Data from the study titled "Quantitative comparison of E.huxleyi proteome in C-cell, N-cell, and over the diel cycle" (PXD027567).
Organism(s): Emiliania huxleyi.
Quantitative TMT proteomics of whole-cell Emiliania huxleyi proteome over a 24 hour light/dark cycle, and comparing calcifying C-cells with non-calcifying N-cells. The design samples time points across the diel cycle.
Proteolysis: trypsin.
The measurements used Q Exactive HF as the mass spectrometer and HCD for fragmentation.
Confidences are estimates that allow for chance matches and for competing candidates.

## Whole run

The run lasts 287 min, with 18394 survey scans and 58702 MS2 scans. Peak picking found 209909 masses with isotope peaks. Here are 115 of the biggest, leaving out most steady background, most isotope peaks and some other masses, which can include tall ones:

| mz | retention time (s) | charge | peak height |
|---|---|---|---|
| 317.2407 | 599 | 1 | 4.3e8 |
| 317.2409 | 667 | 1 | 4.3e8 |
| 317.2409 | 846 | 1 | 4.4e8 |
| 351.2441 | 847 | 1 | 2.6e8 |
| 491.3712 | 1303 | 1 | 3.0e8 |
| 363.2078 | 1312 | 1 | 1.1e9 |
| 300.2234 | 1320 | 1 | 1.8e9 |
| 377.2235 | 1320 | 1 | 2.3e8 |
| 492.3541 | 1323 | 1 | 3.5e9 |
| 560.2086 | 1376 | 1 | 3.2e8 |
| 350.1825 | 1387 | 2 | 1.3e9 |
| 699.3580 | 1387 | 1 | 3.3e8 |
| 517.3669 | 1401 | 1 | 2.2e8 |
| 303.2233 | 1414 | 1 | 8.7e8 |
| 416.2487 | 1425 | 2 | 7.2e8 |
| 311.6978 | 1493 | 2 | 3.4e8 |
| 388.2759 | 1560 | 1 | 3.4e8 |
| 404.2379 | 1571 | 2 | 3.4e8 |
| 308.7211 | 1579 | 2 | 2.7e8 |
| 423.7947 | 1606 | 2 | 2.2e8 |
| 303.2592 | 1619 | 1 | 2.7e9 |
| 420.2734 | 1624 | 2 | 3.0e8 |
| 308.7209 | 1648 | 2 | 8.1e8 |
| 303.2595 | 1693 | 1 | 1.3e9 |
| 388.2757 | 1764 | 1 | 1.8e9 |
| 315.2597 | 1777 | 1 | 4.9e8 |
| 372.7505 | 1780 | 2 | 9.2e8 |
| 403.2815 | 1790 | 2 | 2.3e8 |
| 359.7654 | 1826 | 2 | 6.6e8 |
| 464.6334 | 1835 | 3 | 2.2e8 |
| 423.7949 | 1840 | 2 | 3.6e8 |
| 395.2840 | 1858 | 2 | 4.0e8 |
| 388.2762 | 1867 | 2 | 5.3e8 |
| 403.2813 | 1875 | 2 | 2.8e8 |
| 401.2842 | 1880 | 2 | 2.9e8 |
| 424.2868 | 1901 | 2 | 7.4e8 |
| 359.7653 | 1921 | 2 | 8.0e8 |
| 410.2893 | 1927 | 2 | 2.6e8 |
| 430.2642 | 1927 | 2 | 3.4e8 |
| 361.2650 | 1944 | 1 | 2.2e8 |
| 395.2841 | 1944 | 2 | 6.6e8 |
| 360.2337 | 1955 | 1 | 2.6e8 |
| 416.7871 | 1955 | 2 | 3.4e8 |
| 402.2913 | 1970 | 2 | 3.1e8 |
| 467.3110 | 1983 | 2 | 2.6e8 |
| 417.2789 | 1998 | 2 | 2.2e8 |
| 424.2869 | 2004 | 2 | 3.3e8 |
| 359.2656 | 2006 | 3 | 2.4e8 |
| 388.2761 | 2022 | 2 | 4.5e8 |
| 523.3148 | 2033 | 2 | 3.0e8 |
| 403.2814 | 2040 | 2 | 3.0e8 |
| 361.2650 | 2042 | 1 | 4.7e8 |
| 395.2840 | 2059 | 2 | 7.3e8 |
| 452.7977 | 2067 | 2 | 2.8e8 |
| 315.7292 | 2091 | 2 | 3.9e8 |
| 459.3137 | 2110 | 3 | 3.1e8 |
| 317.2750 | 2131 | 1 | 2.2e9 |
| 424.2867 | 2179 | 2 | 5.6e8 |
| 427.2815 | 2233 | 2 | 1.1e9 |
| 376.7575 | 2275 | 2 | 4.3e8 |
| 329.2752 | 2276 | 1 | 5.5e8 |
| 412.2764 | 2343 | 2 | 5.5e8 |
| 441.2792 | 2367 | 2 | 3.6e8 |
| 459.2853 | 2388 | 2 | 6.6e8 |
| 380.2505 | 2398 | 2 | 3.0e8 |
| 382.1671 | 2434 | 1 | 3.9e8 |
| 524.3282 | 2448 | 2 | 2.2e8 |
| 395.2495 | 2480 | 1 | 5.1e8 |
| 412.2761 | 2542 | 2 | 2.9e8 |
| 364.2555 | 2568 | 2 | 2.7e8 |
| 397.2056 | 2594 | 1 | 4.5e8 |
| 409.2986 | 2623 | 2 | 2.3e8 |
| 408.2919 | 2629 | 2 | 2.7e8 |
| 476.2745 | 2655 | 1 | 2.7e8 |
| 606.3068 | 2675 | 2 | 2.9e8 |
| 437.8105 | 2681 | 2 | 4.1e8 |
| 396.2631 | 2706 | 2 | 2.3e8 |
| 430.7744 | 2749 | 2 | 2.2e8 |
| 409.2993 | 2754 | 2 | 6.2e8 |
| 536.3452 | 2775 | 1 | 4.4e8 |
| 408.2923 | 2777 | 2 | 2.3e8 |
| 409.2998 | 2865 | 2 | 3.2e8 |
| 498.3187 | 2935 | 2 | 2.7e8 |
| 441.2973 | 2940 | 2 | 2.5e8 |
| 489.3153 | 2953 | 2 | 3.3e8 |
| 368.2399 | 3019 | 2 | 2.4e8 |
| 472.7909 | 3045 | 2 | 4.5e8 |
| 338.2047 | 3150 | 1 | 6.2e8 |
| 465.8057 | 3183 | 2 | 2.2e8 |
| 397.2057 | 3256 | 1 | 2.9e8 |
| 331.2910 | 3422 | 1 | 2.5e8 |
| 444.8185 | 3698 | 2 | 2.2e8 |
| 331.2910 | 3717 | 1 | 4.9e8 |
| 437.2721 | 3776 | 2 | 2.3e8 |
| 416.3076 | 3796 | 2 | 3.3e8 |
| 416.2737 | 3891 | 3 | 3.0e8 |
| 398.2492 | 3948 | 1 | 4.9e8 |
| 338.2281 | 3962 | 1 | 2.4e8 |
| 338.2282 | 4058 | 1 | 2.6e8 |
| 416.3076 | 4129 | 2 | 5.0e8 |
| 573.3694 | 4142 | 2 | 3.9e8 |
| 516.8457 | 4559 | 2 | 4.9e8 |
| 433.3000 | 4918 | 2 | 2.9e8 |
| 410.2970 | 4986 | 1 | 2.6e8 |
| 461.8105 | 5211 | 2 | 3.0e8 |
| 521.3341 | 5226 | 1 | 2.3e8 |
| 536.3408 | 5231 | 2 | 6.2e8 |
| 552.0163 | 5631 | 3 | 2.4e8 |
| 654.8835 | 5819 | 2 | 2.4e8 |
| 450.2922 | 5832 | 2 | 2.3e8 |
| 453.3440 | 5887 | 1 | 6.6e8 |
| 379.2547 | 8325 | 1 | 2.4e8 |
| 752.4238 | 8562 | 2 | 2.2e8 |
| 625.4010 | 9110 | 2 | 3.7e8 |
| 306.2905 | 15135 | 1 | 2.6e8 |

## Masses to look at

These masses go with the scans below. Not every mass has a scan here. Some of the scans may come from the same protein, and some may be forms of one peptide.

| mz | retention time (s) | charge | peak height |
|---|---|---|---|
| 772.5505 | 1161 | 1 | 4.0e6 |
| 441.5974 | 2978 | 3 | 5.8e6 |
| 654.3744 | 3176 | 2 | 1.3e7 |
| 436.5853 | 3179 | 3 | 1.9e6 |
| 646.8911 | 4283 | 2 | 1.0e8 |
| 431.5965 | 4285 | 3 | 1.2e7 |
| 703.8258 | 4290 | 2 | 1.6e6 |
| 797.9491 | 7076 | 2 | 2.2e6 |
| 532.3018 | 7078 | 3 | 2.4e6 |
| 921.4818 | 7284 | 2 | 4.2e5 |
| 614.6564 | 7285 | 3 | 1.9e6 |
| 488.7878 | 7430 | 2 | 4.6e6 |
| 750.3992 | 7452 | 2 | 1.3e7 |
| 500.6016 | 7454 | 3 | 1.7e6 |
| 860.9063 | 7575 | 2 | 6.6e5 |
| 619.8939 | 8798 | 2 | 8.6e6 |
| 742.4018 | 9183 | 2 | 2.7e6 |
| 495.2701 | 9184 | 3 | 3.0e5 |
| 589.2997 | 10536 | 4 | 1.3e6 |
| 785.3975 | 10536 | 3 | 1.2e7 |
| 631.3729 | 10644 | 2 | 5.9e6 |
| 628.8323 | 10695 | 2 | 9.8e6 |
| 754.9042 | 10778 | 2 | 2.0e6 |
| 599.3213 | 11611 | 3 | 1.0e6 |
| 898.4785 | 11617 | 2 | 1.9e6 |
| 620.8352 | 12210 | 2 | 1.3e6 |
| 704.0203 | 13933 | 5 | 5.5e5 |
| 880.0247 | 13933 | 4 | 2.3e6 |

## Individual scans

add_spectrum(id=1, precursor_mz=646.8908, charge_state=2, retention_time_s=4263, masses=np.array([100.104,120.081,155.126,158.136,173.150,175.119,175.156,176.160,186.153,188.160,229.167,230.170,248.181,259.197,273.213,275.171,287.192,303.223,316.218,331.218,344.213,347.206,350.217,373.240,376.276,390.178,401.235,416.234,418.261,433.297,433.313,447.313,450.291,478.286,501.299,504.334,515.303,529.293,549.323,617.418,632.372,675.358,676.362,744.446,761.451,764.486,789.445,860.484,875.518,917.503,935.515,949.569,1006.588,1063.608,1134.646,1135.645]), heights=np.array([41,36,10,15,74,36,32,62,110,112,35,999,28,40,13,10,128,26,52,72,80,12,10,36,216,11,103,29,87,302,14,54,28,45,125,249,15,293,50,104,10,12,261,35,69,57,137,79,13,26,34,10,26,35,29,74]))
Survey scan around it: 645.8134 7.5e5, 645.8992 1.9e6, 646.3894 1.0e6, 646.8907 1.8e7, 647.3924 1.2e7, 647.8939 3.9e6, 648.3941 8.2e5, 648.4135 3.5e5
Candidates:
1. (+229.16)-GGGQFIAGK(+229.16) (confidence 99%)
Peak identities:
tag ion	230.170
y2	433.297
b4	529.293
b5	676.362
y3	504.334
y1	376.276
b6	789.445
b1	287.192
a4	501.299
y4	617.418
b3	401.235
b2	344.213
b7	860.484
a6	761.451
y5	764.486
a2	316.218
a1	259.197
Imm-F	120.081
a3	373.240
b8	917.503
y8	1006.588
y6-NH3	875.518
GGQF internal	390.178
y7	949.569

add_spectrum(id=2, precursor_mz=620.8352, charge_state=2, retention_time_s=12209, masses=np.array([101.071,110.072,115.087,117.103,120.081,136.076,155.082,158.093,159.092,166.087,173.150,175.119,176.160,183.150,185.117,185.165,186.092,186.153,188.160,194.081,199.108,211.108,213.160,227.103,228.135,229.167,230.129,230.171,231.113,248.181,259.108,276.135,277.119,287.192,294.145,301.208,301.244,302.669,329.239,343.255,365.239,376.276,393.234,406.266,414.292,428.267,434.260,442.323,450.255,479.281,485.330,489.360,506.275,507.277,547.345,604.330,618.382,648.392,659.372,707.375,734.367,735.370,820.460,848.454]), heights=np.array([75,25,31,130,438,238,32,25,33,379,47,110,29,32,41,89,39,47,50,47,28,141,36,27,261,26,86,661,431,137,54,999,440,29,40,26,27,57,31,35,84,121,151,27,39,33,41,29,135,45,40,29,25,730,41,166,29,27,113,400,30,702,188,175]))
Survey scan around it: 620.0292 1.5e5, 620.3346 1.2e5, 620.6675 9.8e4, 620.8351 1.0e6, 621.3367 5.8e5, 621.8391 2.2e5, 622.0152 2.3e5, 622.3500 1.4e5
Candidates:
1. (+229.16)-YGGPMIVQF (confidence 99%)
Peak identities:
y2-H2O	276.135
b3	507.277
b5	735.370
tag ion	230.171
y2-NH3	277.119
Imm-F	120.081
a5	707.375
y1	166.087
VQ internal	228.135
Imm-Y	136.076
a6	820.460
b6	848.454
b4	604.330
b1	393.234
b2	450.255
IV-CO internal	185.165
a1	365.239
Imm-Q	101.071
a3	479.281
y2	294.145
IV internal	213.160
GP internal	155.082

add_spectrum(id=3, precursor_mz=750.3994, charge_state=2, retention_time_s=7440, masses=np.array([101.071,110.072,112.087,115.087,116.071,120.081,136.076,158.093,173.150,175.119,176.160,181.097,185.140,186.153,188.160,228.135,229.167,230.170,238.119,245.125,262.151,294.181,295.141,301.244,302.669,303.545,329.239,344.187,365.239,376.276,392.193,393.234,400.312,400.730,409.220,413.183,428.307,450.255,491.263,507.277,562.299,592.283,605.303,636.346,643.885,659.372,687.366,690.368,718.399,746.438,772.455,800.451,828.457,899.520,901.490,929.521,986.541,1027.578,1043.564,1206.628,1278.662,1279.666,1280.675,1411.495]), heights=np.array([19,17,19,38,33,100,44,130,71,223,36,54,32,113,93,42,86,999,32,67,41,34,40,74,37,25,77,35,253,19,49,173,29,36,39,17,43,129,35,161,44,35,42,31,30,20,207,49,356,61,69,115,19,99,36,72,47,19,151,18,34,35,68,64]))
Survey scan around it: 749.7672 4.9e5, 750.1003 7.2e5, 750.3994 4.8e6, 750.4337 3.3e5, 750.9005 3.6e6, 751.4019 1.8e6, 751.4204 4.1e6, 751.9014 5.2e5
Compared with scan 2, this peptide measures about 259.13 Da heavier. Shared peaks include scan 2's b1, b2 and b3.
Candidates:
1. (+229.16)-YGGPM(+15.99)IVQFSR (confidence 99%)
Peak identities:
tag ion	230.170
p-CH4SO^2	718.399
a1	365.239
y1	175.119
b5-CH4SO	687.366
b1	393.234
b3	507.277
y10-CH4SO	1043.564
y1-NH3	158.093
b2	450.255
b6-CH4SO	800.451
Imm-F	120.081
b7-CH4SO	899.520
y8-CH4SO	929.521
y2-NH3	245.125
y3-NH3	392.193
y9-CH4SO	986.541
Imm-Y	136.076
y2	262.151
y3	409.220
y5	636.346
b8-CH4SO	1027.578
Imm-R-NH3	112.087
Imm-Q	101.071

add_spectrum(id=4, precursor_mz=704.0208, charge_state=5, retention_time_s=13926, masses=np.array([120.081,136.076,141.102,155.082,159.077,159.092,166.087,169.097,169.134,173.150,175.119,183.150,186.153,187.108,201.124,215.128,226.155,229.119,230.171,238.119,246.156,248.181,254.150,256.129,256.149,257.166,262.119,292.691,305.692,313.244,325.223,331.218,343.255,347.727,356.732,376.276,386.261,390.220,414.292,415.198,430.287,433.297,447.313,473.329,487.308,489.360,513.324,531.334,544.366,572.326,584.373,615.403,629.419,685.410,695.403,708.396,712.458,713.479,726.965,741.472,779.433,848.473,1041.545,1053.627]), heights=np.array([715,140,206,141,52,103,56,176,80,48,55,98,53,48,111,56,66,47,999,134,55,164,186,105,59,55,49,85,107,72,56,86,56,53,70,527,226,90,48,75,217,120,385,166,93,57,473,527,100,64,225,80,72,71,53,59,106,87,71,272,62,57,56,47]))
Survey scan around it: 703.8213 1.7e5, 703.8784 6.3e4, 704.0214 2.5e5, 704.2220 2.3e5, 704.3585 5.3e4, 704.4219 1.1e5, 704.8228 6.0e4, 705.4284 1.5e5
Candidates:
1. (+229.16)-TVTPLPASVK(+229.16)PGVVTGEALWDLLQHAK(+229.16) selected as M+1 (confidence 90%)
Peak identities:
tag ion	230.171
y1	376.276
b3	531.334
b3-H2O	513.324
y2	447.313
b5	741.472
y3	584.373
b2	430.287
PGV internal	254.150
PAS-H2O internal	238.119
PASVK(+229.16) internal	712.458
PAS internal	256.129
Imm-W	159.092
SVK(+229.16) internal	544.366
a5	713.479
b1	331.218
y3^2	292.691
ASVK(+229.16) internal	615.403
LWD internal	415.198
b10^2	726.965
y4-NH3	695.403
y7	1053.627

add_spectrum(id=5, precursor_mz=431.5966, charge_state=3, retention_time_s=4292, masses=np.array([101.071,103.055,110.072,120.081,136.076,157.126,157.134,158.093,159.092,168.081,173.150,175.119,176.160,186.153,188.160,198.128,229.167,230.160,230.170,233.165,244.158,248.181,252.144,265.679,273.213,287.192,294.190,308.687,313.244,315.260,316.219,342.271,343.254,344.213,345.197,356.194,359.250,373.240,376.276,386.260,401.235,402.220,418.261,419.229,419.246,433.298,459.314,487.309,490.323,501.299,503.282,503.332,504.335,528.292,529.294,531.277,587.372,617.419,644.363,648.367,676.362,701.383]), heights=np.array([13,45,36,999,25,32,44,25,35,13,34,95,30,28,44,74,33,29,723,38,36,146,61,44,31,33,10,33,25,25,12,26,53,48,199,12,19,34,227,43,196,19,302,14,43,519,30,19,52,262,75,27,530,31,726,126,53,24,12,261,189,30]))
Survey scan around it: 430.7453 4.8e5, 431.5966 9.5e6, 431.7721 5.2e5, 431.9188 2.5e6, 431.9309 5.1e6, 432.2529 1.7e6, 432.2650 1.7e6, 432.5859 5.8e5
The same neutral mass as scan 1, in a different charge state and at about the same time. The peaks in common include that scan's b2, b3, b4, b5, y1, y2, y3 and y4.
Candidates:
1. (+229.16)-GGGQFIAGK(+229.16) (confidence 99%)
Peak identities:
Imm-F	120.081
b4	529.294
tag ion	230.170
y3	504.335
y2	433.298
a4	501.299
a5	648.367
y1	376.276
b3	401.235
b5	676.362
b2	344.213
y3-NH3^2	244.158
a3	373.240
b1	287.192
y4	617.419
y1-NH3	359.250
y3-NH3	487.309
Imm-Q	101.071
a2	316.219

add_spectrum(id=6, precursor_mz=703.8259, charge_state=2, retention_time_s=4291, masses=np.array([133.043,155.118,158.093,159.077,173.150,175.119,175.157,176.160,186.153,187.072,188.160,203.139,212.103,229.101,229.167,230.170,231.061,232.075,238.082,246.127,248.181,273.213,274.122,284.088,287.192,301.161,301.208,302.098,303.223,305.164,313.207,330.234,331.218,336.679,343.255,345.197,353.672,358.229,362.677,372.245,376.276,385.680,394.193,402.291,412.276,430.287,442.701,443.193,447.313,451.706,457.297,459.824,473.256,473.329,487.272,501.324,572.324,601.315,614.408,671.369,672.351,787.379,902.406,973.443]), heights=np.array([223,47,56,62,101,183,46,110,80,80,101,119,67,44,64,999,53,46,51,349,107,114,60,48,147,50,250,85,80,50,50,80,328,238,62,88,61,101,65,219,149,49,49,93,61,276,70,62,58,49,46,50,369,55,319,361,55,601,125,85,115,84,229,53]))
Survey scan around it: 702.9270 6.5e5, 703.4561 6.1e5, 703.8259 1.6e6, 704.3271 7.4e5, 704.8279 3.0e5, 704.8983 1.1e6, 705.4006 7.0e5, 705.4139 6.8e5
Candidates:
1. (+229.16)-AADNADDAAC(+57.02)IA (confidence 99%)
Peak identities:
tag ion	230.170
b4	601.315
b3	487.272
b1	301.208
b7	902.406
Imm-C(cam)	133.043
b2	372.245
y2	203.139
b5	672.351
a1	273.213
ADD internal	302.098
b6	787.379
b8	973.443

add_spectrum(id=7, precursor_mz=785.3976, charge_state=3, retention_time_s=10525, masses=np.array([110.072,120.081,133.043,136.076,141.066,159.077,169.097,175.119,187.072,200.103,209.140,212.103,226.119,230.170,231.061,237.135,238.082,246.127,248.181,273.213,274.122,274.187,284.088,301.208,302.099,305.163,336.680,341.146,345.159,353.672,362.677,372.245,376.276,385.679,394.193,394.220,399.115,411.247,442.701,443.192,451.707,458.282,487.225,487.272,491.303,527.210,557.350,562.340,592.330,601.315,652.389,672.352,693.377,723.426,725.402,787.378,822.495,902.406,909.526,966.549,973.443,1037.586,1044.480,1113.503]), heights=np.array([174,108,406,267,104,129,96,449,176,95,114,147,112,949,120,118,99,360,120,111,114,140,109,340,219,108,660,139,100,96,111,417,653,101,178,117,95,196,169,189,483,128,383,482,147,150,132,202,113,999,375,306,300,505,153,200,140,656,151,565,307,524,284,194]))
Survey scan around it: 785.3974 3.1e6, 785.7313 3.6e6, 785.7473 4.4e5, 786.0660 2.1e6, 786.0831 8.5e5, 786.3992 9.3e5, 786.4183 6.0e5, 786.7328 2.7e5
Against scan 6, this peptide measures about 947.53 Da heavier. Shared peaks include scan 6's b1, b2, b3, b4, b5, b6, b7 and b8.
Candidates:
1. (+229.16)-AADNADDAAC(+57.02)IAGSVAGALHVR (confidence 99%)
Peak identities:
b4	601.315
tag ion	230.170
b7	902.406
y10	966.549
y11	1037.586
y7	723.426
b3	487.272
y1	175.119
b2	372.245
Imm-C(cam)	133.043
y6	652.389
C(+57.02)I-CO internal	246.127
b1	301.208
b8	973.443
b5	672.352
b9	1044.480
ADD internal	302.099
b6	787.378
y3	411.247
AD internal	187.072
Imm-H	110.072
y9	909.526
y2	274.187
y8	822.495
AD-CO internal	159.077
DD internal	231.061
HV internal	237.135
y3-NH3	394.220
HV-CO internal	209.140
C(+57.02)I internal	274.122
a1	273.213
AC(+57.02)I internal	345.159
AGA internal	200.103

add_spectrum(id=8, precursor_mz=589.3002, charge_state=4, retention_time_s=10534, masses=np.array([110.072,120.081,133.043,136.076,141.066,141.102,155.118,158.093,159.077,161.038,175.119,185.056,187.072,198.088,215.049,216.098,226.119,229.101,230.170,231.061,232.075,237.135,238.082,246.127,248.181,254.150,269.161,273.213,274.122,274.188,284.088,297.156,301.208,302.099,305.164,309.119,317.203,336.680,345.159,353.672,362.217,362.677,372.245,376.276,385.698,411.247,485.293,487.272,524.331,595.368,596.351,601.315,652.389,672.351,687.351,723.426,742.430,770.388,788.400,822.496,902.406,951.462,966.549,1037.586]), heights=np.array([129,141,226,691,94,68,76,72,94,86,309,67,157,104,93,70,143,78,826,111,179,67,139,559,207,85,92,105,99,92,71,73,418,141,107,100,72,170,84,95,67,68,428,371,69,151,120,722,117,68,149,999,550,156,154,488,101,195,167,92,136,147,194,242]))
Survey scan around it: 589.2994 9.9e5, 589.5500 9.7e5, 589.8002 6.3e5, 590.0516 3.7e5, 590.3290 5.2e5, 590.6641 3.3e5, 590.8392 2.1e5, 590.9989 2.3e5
Same neutral mass as scan 7, in a different charge state and at about the same time. Shared peaks include that scan's y1, y2, y3, y6, y7, y8, y10 and y11.
Candidates:
1. (+229.16)-AADNADDAAC(+57.02)IAGSVAGALHVR (confidence 99%)
Peak identities:
b4	601.315
tag ion	230.170
b3	487.272
C(+57.02)I-CO internal	246.127
y6	652.389
y7	723.426
b2	372.245
b1	301.208
y1	175.119
y11	1037.586
Imm-C(cam)	133.043
y10	966.549
AC(+57.02) internal	232.075
AD internal	187.072
b5	672.351
y3	411.247
ADD internal	302.099
b7	902.406
Imm-H	110.072
y4	524.331
DD internal	231.061
a1	273.213
AGS-H2O internal	198.088
C(+57.02)I internal	274.122
AD-CO internal	159.077
y2	274.188
y8	822.496
AC(+57.02)I internal	345.159
y1-NH3	158.093
AGS internal	216.098
y5	595.368
y7^2	362.217
HV internal	237.135

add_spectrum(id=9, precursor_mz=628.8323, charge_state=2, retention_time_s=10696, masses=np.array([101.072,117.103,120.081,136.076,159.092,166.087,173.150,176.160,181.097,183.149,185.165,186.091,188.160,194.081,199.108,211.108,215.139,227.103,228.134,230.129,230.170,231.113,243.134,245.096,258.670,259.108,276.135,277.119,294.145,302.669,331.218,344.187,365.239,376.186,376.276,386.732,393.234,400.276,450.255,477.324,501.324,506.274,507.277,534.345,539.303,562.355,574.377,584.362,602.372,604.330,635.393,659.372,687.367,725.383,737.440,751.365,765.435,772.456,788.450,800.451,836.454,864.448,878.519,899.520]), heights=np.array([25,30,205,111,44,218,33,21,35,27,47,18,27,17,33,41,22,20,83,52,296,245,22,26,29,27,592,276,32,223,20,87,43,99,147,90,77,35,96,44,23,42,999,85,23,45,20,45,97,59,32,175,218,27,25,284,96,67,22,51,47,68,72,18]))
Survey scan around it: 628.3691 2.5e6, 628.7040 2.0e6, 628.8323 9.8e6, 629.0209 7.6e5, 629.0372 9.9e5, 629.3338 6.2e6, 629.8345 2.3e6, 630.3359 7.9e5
Compared with scan 2, this peptide measures about 15.99 Da heavier. Shared peaks include that scan's b1, b2, b3, b4, y1 and y2. Moved by the same mass: that scan's b5 to 751.365, b6 to 864.448.
Candidates:
1. (+229.16)-YGGPM(+15.99)IVQF (confidence 99%)
Peak identities:
b3	507.277
y2-H2O	276.135
tag ion	230.170
b5	751.365
y2-NH3	277.119
b5-CH4SO	687.367
y1	166.087
Imm-F	120.081
Imm-Y	136.076
y3-NH3	376.186
b2	450.255
VQ internal	228.134
b1	393.234
b6	864.448
b4	604.330
b6-CH4SO	800.451
a6	836.454
a1	365.239
y2	294.145
PM(+15.99) internal	245.096
Imm-Q	101.072
b7-CH4SO	899.520

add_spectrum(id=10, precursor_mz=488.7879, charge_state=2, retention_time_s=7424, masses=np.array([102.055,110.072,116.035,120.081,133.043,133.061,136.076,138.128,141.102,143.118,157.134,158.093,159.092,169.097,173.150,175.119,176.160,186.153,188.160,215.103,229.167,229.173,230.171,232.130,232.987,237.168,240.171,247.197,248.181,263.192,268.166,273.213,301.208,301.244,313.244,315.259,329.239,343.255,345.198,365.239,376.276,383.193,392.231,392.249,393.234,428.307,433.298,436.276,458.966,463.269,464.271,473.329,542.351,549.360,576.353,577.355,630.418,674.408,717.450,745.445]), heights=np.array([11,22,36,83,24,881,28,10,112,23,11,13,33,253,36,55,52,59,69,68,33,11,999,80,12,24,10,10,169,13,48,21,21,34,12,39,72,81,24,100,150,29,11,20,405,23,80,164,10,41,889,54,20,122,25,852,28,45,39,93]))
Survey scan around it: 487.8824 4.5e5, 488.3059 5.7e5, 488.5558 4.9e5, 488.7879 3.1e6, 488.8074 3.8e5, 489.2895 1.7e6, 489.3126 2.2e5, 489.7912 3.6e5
Candidates:
1. (+229.16)-YAIPAVN (confidence 98%)
Peak identities:
tag ion	230.171
b2	464.271
y1	133.061
b3	577.355
b1	393.234
PA internal	169.097
a2	436.276
a3	549.360
PA-CO internal	141.102
a1	365.239
b5	745.445
y2	232.130
y2-NH3	215.103
PAV internal	268.166
b4	674.408
a5	717.450
y1-NH3	116.035
y4-NH3	383.193
Imm-Y	136.076

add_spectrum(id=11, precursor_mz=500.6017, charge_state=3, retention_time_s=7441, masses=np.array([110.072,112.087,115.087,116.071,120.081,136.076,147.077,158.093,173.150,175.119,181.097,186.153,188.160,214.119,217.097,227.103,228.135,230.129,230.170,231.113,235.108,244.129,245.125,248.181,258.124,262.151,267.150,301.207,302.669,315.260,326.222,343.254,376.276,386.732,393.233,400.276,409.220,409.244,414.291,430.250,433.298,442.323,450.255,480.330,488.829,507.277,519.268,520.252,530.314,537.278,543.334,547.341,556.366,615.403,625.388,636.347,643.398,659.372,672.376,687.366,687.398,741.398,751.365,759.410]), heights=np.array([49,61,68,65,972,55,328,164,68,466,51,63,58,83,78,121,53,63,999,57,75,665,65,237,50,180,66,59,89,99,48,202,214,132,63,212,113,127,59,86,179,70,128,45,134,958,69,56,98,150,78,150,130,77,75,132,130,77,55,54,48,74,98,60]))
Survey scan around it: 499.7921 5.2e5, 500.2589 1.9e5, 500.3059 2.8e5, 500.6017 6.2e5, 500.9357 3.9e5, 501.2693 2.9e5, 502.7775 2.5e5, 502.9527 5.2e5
Same neutral mass as scan 3, at another charge and at about the same time. Recurring here: scan 3's b1, b2, b3, y1, y2, y3 and y5.
Candidates:
1. (+229.16)-YGGPM(+15.99)IVQFSR (confidence 99%)
Peak identities:
tag ion	230.170
Imm-F	120.081
b3	507.277
y1	175.119
y2	262.151
y1-NH3	158.093
y4	537.278
y5	636.347
b2	450.255
y3	409.220
b5	751.365
y4-H2O	519.268
y2-NH3	245.125
b1	393.233
Imm-R-NH3	112.087
y4-NH3	520.252
Imm-Y	136.076
b5-CH4SO	687.366

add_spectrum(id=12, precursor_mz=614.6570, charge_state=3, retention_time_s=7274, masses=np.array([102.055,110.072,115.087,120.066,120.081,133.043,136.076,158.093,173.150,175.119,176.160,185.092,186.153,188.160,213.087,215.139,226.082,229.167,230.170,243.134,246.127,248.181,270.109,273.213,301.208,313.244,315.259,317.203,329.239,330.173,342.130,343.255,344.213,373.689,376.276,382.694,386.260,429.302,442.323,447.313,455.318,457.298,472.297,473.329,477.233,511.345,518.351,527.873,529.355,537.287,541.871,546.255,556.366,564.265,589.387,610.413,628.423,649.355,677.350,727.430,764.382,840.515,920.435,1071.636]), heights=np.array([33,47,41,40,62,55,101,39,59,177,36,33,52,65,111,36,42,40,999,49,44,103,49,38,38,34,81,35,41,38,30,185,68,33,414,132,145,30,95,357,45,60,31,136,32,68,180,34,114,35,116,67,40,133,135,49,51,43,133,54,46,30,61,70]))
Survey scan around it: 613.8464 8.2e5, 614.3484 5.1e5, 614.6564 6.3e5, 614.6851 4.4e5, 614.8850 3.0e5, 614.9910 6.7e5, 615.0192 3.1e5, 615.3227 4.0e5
Candidates:
1. (+229.16)-SC(+57.02)SISSC(+57.02)LEAAAK(+229.16) (confidence 99%)
Peak identities:
tag ion	230.170
y1	376.276
y2	447.313
y3	518.351
y4	589.387
b3	564.265
b4	677.350
b3-H2O	546.255
Imm-C(cam)	133.043
b5	764.382
a4	649.355
b1	317.203
Imm-E	102.055
b2	477.233
y2-H2O	429.302

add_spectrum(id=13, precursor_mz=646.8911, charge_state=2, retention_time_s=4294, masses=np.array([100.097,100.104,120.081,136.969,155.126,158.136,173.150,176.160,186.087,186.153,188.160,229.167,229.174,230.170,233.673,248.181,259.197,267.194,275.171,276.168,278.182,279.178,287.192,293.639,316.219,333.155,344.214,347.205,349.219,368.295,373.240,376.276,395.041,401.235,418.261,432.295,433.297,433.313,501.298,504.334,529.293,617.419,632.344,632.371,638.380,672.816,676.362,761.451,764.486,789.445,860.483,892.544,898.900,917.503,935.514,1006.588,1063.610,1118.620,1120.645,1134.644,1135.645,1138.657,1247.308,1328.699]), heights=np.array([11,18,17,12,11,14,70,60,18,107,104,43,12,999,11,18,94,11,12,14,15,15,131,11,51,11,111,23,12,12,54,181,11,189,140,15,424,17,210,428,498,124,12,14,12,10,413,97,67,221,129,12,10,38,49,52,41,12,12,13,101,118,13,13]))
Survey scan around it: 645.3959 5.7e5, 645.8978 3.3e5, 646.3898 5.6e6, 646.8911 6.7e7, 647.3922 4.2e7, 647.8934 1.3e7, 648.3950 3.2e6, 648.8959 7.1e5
Same neutral mass as scan 5, in a different charge state and at about the same time. Shared peaks include scan 5's b2, b3, b4, b5, y1, y2, y3 and y4.
Candidates:
1. (+229.16)-GGGQFIAGK(+229.16) (confidence 99%)
Peak identities:
tag ion	230.170
b4	529.293
y3	504.334
y2	433.297
b5	676.362
b6	789.445
a4	501.298
b3	401.235
y1	376.276
b1	287.192
b7	860.483
y4	617.419
b2	344.214
a6	761.451
a1	259.197
y5	764.486
a3	373.240
y8	1006.588
a2	316.219
b8	917.503
GQ internal	186.087
Imm-F	120.081
y6	892.544
p-NH3^2	638.380
GQF internal	333.155

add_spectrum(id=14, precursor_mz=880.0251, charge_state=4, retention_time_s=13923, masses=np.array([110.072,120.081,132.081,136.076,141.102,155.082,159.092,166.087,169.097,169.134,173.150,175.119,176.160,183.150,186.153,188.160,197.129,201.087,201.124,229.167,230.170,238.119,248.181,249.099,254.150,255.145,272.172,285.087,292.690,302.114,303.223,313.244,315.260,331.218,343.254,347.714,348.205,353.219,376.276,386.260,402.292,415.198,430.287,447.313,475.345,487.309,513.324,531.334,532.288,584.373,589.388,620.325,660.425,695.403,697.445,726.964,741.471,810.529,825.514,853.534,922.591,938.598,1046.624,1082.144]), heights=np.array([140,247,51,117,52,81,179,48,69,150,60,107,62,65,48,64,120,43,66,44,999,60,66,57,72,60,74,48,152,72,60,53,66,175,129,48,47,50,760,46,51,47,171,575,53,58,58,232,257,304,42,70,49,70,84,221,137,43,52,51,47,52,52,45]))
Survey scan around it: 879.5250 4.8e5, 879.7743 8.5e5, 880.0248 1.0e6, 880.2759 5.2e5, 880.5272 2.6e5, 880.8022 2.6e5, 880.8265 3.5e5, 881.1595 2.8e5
Candidates:
1. (+229.16)-TVTPLPASVK(+229.16)PGVVTGEALWDLLQHAK(+229.16) selected as M+2 (confidence 99%)
Peak identities:
tag ion	230.170
y1	376.276
y2	447.313
y3	584.373
b3	531.334
b10^2	726.964
Imm-W	159.092
b1	331.218
b2	430.287
y3^2	292.690
Imm-H	110.072
b5	741.471
PG internal	155.082
PGV internal	254.150
WD internal	302.114
y4-NH3	695.403
PA internal	169.097
VT internal	201.124
a1	303.223
b3-H2O	513.324
y6	938.598
b17^2	1046.624
y5	825.514
PA-CO internal	141.102
a2	402.292
b13^2	853.534
PGVV internal	353.219
LWD internal	415.198
y4-NH3^2	348.205
b18^2	1082.144
EA internal	201.087

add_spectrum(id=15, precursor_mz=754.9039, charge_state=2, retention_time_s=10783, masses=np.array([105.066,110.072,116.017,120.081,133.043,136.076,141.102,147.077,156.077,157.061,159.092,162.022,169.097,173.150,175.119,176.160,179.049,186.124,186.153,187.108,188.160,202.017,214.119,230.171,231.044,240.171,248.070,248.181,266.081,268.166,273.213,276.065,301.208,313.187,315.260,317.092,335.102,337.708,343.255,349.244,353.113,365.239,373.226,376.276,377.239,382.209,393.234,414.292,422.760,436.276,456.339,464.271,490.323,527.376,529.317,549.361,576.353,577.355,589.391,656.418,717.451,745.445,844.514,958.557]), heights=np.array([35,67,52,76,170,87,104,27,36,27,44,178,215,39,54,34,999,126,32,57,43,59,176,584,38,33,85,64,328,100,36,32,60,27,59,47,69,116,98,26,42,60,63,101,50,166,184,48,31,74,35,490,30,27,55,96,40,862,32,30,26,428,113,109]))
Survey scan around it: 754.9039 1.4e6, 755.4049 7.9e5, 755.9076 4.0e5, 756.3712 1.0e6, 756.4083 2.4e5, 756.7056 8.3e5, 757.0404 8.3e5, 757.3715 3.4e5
Relative to scan 10, this peptide measures about 532.23 Da heavier. Recurring here: that scan's b1, b2, b3 and b5.
Candidates:
1. (+229.16)-YAIPAVNVVSSC(+57.02) (confidence 99%)
Peak identities:
y1	179.049
b3	577.355
tag ion	230.171
b2	464.271
b5	745.445
y2	266.081
PA internal	169.097
b1	393.234
VN internal	214.119
Imm-C(cam)	133.043
PAVN internal	382.209
VN-CO internal	186.124
b6	844.514
b7	958.557
PA-CO internal	141.102
PAV internal	268.166
a3	549.361
Imm-Y	136.076
y2-H2O	248.070
a2	436.276
y3-H2O	335.102
a1	365.239
VS internal	187.108
y3	353.113
VNV internal	313.187
a5	717.451

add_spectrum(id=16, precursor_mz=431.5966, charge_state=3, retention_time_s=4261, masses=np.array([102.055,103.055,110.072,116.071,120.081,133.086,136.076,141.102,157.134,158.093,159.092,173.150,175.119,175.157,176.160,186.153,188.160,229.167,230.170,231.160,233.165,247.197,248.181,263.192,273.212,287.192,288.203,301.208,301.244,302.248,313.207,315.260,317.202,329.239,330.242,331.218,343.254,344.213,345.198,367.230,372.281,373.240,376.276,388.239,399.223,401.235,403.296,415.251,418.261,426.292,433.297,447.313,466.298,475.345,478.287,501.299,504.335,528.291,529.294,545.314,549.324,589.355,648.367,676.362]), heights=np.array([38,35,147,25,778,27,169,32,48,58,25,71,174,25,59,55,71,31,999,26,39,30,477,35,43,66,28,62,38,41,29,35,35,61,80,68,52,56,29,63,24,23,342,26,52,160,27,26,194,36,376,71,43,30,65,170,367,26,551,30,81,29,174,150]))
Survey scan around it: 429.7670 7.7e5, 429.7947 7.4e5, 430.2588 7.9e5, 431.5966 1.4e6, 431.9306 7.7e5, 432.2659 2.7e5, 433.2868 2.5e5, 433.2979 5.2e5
Same precursor as scan 5. Shared peaks include that scan's b1, b2, b3, b4, b5, y1, y2 and y3.
Candidates:
1. (+229.16)-GGGQFIAGK(+229.16) (confidence 99%)
Peak identities:
tag ion	230.170
Imm-F	120.081
b4	529.294
y2	433.297
y3	504.335
y1	376.276
a5	648.367
a4	501.299
b3	401.235
b5	676.362
b1	287.192
b2	344.213
a3	373.240

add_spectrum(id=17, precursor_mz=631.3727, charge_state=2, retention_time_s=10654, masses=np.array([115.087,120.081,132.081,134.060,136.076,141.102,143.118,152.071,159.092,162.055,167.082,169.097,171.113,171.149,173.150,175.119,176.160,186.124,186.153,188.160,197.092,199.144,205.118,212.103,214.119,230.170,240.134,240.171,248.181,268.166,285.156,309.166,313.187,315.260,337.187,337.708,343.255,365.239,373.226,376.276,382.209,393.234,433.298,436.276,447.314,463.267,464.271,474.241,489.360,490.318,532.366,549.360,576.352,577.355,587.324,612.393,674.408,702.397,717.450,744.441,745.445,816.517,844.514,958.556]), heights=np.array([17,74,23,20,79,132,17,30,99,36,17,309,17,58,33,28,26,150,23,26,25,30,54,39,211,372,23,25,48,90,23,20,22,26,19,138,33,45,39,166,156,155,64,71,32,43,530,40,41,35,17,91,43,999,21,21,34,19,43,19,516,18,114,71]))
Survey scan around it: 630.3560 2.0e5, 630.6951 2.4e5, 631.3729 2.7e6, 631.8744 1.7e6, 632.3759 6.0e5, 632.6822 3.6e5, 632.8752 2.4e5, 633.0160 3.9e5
Compared with scan 15, this peptide measures about 247.06 Da lighter. Shared peaks include that scan's b1, b2, b3, b5, b6 and b7.
Candidates:
1. (+229.16)-YAIPAVNVVS (confidence 99%)
Peak identities:
b3	577.355
b2	464.271
b5	745.445
tag ion	230.170
PA internal	169.097
VN internal	214.119
PAVN internal	382.209
b1	393.234
VN-CO internal	186.124
PA-CO internal	141.102
b6	844.514
a3	549.360
PAV internal	268.166
Imm-Y	136.076
b7	958.556
a2	436.276
VV-CO internal	171.149
y2	205.118
a1	365.239
a5	717.450
b4	674.408
VV internal	199.144
AVN internal	285.156
VNV internal	313.187
a6	816.517
AV internal	171.113
AV-CO internal	143.118

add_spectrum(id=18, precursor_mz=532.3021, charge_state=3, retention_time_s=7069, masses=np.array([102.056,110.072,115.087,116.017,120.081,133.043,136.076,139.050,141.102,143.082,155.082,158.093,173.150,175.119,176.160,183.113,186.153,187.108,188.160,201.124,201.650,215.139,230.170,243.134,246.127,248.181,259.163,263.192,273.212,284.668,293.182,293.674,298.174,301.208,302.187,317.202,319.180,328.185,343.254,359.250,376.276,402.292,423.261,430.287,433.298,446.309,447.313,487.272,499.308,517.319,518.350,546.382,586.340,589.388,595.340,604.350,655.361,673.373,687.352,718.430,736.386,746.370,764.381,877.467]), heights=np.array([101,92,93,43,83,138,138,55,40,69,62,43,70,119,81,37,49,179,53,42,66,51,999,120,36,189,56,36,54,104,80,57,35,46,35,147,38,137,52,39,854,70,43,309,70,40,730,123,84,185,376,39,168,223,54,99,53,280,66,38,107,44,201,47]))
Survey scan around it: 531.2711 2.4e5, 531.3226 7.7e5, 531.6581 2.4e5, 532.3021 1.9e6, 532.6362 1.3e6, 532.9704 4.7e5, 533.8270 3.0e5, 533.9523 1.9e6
Against scan 12, the neutral mass is about 247.06 Da lighter. The peaks in common include scan 12's b1, y1, y2, y3 and y4. Shifted by that mass: that scan's b4 to 430.287 (b2 here), b5 to 517.319 (b3 here).
Candidates:
1. (+229.16)-SISSC(+57.02)LEAAAK(+229.16) (confidence 99%)
Peak identities:
tag ion	230.170
y1	376.276
y2	447.313
y3	518.350
b2	430.287
y4	589.388
b5	764.381
b3	517.319
b4-H2O	586.340
b1	317.202
Imm-C(cam)	133.043
y7-H2O^2	487.272
LE internal	243.134
a5	736.386
Imm-E	102.056
b4	604.350
AA-CO internal	115.087
b3-H2O	499.308
a2	402.292
AA internal	143.082
LE-CO internal	215.139
b6	877.467
b5-H2O	746.370
IS internal	201.124
y1-NH3	359.250
y5	718.430
IS-H2O internal	183.113

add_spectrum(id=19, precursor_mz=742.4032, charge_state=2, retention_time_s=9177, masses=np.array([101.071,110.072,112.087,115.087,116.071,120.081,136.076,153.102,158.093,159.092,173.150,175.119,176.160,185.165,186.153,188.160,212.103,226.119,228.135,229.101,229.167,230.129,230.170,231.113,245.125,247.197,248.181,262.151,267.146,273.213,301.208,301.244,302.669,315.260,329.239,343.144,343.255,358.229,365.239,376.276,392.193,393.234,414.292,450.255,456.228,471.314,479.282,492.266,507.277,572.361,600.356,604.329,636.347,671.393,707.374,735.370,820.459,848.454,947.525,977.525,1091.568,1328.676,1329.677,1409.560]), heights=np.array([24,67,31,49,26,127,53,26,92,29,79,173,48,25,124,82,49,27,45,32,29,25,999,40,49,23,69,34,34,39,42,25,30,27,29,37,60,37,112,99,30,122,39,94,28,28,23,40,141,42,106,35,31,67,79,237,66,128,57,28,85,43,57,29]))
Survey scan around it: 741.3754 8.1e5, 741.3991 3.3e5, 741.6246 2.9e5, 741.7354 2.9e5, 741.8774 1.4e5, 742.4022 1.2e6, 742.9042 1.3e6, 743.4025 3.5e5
Compared with scan 11, this peptide measures about 15.99 Da lighter. Recurring here: scan 11's b1, b2, b3, y1, y2 and y5. Shifted by that mass: scan 11's b5 to 735.370.
Candidates:
1. (+229.16)-YGGPMIVQFSR (confidence 99%)
Peak identities:
tag ion	230.170
b5	735.370
y1	175.119
b3	507.277
b6	848.454
Imm-F	120.081
b1	393.234
a1	365.239
b2	450.255
y1-NH3	158.093
y10	1091.568
a5	707.374
a6	820.459
b7	947.525
Imm-Y	136.076
y2-NH3	245.125
GGP internal	212.103
GGPM internal	343.144
b4	604.329
y2	262.151
Imm-R-NH3	112.087
y5	636.347
y3-NH3	392.193
y8	977.525
Imm-Q	101.071
a3	479.282

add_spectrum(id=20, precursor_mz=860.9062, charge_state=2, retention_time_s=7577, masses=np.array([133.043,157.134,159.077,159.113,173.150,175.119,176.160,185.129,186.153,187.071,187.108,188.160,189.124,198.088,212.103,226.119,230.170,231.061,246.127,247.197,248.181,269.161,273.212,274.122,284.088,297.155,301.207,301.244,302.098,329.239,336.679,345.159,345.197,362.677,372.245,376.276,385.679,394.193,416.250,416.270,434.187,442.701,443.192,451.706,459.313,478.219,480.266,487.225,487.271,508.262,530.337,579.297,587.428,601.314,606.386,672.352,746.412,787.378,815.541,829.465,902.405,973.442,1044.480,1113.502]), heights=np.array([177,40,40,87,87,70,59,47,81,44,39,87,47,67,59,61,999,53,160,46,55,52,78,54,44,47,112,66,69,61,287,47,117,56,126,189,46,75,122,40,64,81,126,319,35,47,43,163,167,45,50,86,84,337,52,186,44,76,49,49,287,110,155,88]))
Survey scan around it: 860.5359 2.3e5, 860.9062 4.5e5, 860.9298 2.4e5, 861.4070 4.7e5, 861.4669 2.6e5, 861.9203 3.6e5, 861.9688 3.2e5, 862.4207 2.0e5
Compared with scan 6, this peptide measures about 314.16 Da heavier. Shared peaks include scan 6's b1, b2, b3, b4, b5, b6, b7 and b8.
Candidates:
1. (+229.16)-AADNADDAAC(+57.02)IAGSVA (confidence 99%)
Peak identities:
tag ion	230.170
b4	601.314
b7	902.405
b5	672.352
Imm-C(cam)	133.043
b3	487.271
b9	1044.480
b2	372.245
b1	301.207
b8	973.442
a1	273.212
b6	787.378
ADD internal	302.098
AC(+57.02)I internal	345.159
y2	189.124

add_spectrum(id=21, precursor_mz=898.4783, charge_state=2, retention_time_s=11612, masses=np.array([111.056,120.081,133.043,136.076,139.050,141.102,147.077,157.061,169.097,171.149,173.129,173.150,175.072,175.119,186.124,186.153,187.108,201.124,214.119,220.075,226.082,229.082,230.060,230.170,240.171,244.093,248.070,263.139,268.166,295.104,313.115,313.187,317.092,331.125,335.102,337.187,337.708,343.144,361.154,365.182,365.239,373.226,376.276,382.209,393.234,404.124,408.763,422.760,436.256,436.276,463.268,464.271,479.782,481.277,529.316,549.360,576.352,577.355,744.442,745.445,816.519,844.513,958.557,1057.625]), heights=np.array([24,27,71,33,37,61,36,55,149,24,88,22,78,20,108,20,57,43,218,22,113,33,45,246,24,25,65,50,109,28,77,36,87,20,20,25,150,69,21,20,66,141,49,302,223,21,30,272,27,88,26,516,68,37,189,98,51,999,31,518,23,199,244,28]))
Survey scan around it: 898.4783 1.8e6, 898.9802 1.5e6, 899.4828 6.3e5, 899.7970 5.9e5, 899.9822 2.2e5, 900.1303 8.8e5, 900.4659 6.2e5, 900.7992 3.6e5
Relative to scan 15, the neutral mass is about 287.15 Da heavier. The peaks in common include scan 15's b1, b2, b3, b5, b6 and b7.
Candidates:
1. (+229.16)-YAIPAVNVVSSC(+57.02)SIS (confidence 99%)
Peak identities:
b3	577.355
b5	745.445
b2	464.271
PAVN internal	382.209
tag ion	230.170
b7	958.557
b1	393.234
VN internal	214.119
b6	844.513
PA internal	169.097
PAV internal	268.166
VN-CO internal	186.124
a3	549.360
a2	436.276
SSC(+57.02)-H2O internal	317.092
SS internal	175.072
Imm-C(cam)	133.043
C(+57.02)SI-H2O internal	343.144
a1	365.239
SC(+57.02) internal	248.070
PA-CO internal	141.102
VS internal	187.108
SS-H2O internal	157.061
SC(+57.02)-H2O internal	230.060
y2-H2O	201.124
PAVNV internal	481.277
SS-CO internal	147.077
VNV internal	313.187
Imm-Y	136.076
b8	1057.625
a6	816.519
SC(+57.02)-CO internal	220.075
C(+57.02)SI internal	361.154
SSC(+57.02) internal	335.102

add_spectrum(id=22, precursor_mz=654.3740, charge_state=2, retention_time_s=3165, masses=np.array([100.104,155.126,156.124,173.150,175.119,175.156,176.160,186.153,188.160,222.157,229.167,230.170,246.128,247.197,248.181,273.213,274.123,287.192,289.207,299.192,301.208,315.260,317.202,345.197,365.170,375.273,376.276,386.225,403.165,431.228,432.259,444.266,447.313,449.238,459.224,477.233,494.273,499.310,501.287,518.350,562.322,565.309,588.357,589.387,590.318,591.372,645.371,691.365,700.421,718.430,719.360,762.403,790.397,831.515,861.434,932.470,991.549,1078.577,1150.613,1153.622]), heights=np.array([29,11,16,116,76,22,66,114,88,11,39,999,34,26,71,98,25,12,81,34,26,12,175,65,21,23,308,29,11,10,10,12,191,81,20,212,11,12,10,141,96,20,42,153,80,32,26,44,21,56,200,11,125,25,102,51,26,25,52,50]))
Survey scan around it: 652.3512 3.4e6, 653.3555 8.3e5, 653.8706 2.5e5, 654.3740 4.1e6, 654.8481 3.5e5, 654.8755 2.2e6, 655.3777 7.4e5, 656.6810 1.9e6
Relative to scan 18, this peptide measures about 287.15 Da lighter. Shared peaks include that scan's b1, y1, y2, y3, y4 and y5. Shifted by that mass: scan 18's b5 to 477.233 (b2 here), b6 to 590.318 (b3 here).
Candidates:
1. (+229.16)-SC(+57.02)LEAAAK(+229.16) (confidence 99%)
Peak identities:
tag ion	230.170
y1	376.276
b2	477.233
b4	719.360
y2	447.313
b1	317.202
y4	589.387
y3	518.350
b5	790.397
b6	861.434
a3	562.322
a1	289.207
a2	449.238
b3	590.318
y5	718.430
b7	932.470
a4	691.365
C(+57.02)L-CO internal	246.128
y7	991.549
p-H2O^2	645.371
y6	831.515
C(+57.02)L internal	274.123
y5-H2O	700.421
b2-H2O	459.224
C(+57.02)LE internal	403.165
a5	762.403

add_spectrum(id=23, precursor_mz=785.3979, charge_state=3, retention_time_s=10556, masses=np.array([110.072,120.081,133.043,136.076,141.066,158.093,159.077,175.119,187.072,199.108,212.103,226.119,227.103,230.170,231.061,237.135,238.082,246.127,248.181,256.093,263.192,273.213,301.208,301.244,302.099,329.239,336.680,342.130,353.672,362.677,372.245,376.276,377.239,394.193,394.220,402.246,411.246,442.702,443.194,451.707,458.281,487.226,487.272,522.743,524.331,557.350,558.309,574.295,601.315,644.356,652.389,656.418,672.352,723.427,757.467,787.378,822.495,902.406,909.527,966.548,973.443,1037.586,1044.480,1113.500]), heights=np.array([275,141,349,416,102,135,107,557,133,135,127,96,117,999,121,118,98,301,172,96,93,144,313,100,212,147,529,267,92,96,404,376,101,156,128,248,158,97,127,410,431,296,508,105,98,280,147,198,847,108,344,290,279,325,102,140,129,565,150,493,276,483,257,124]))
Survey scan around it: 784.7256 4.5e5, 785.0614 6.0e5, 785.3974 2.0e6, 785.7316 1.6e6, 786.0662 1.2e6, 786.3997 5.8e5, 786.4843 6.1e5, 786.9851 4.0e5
Same neutral mass as scan 8, at another charge and at about the same time. Recurring here: that scan's y1, y3, y4, y6, y7, y8, y10 and y11.
Candidates:
1. (+229.16)-AADNADDAAC(+57.02)IAGSVAGALHVR (confidence 99%)
Peak identities:
tag ion	230.170
b4	601.315
b7	902.406
y1	175.119
b3	487.272
y10	966.548
y11	1037.586
b2	372.245
Imm-C(cam)	133.043
y6	652.389
y7	723.427
b1	301.208
b5	672.352
b8	973.443
Imm-H	110.072
b9	1044.480
ADD internal	302.099
y3	411.246
y9	909.527
a1	273.213
b6	787.378
y1-NH3	158.093
AD internal	187.072
y8	822.495
y3-NH3	394.220
DD internal	231.061
HV internal	237.135
a5	644.356
AD-CO internal	159.077
y4	524.331

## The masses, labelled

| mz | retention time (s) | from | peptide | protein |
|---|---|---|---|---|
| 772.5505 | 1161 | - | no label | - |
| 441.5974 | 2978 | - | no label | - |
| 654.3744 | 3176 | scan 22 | (+229.16)-SC(+57.02)LEAAAK(+229.16) | fructose-bisphosphate aldolase (R1E5X1) |
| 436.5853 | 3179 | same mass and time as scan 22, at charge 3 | (+229.16)-SC(+57.02)LEAAAK(+229.16) | fructose-bisphosphate aldolase (R1E5X1) |
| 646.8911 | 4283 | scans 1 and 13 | (+229.16)-GGGQFIAGK(+229.16) | fructose-bisphosphate aldolase (R1E5X1) |
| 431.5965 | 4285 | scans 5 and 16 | (+229.16)-GGGQFIAGK(+229.16) | fructose-bisphosphate aldolase (R1E5X1) |
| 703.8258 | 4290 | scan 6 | (+229.16)-AADNADDAAC(+57.02)IA | fructose-bisphosphate aldolase (R1E5X1) |
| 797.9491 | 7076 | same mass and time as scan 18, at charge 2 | (+229.16)-SISSC(+57.02)LEAAAK(+229.16) | fructose-bisphosphate aldolase (R1E5X1) |
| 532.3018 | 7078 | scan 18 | (+229.16)-SISSC(+57.02)LEAAAK(+229.16) | fructose-bisphosphate aldolase (R1E5X1) |
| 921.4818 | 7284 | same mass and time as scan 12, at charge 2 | (+229.16)-SC(+57.02)SISSC(+57.02)LEAAAK(+229.16) | fructose-bisphosphate aldolase (R1E5X1) |
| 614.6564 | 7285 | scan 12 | (+229.16)-SC(+57.02)SISSC(+57.02)LEAAAK(+229.16) | fructose-bisphosphate aldolase (R1E5X1) |
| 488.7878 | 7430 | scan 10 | (+229.16)-YAIPAVN | fructose-bisphosphate aldolase (R1E5X1) |
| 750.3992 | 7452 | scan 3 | (+229.16)-YGGPM(+15.99)IVQFSR | fructose-bisphosphate aldolase (R1E5X1) |
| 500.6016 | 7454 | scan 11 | (+229.16)-YGGPM(+15.99)IVQFSR | fructose-bisphosphate aldolase (R1E5X1) |
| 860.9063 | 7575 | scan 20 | (+229.16)-AADNADDAAC(+57.02)IAGSVA | fructose-bisphosphate aldolase (R1E5X1) |
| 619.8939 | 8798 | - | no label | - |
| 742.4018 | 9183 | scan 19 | (+229.16)-YGGPMIVQFSR | fructose-bisphosphate aldolase (R1E5X1) |
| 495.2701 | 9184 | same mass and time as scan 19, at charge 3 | (+229.16)-YGGPMIVQFSR | fructose-bisphosphate aldolase (R1E5X1) |
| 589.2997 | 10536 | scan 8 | (+229.16)-AADNADDAAC(+57.02)IAGSVAGALHVR | fructose-bisphosphate aldolase (R1E5X1) |
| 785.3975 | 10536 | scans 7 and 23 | (+229.16)-AADNADDAAC(+57.02)IAGSVAGALHVR | fructose-bisphosphate aldolase (R1E5X1) |
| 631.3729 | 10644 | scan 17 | (+229.16)-YAIPAVNVVS | fructose-bisphosphate aldolase (R1E5X1) |
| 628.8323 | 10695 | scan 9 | (+229.16)-YGGPM(+15.99)IVQF | fructose-bisphosphate aldolase (R1E5X1) |
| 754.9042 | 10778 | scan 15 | (+229.16)-YAIPAVNVVSSC(+57.02) | fructose-bisphosphate aldolase (R1E5X1) |
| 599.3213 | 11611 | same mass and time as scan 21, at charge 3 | (+229.16)-YAIPAVNVVSSC(+57.02)SIS | fructose-bisphosphate aldolase (R1E5X1) |
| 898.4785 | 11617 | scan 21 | (+229.16)-YAIPAVNVVSSC(+57.02)SIS | fructose-bisphosphate aldolase (R1E5X1) |
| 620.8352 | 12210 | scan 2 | (+229.16)-YGGPMIVQF | fructose-bisphosphate aldolase (R1E5X1) |
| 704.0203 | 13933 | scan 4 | (+229.16)-TVTPLPASVK(+229.16)PGVVTGEALWDLLQHAK(+229.16) selected as M+1 | fructose-bisphosphate aldolase (R1E5X1) |
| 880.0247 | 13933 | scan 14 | (+229.16)-TVTPLPASVK(+229.16)PGVVTGEALWDLLQHAK(+229.16) selected as M+2 | fructose-bisphosphate aldolase (R1E5X1) |

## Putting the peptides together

- Scans 1, 2, 3, 4, 5, 6, 7, 8, 9, 10, 11, 12, 13, 14, 15, 16, 17, 18, 19, 20, 21, 22 and 23: 14 peptides of fructose-bisphosphate aldolase (EMIHUDRAFT_436550, R1E5X1). These scans cover residues 27-53 and 57-121 of its 391 residues.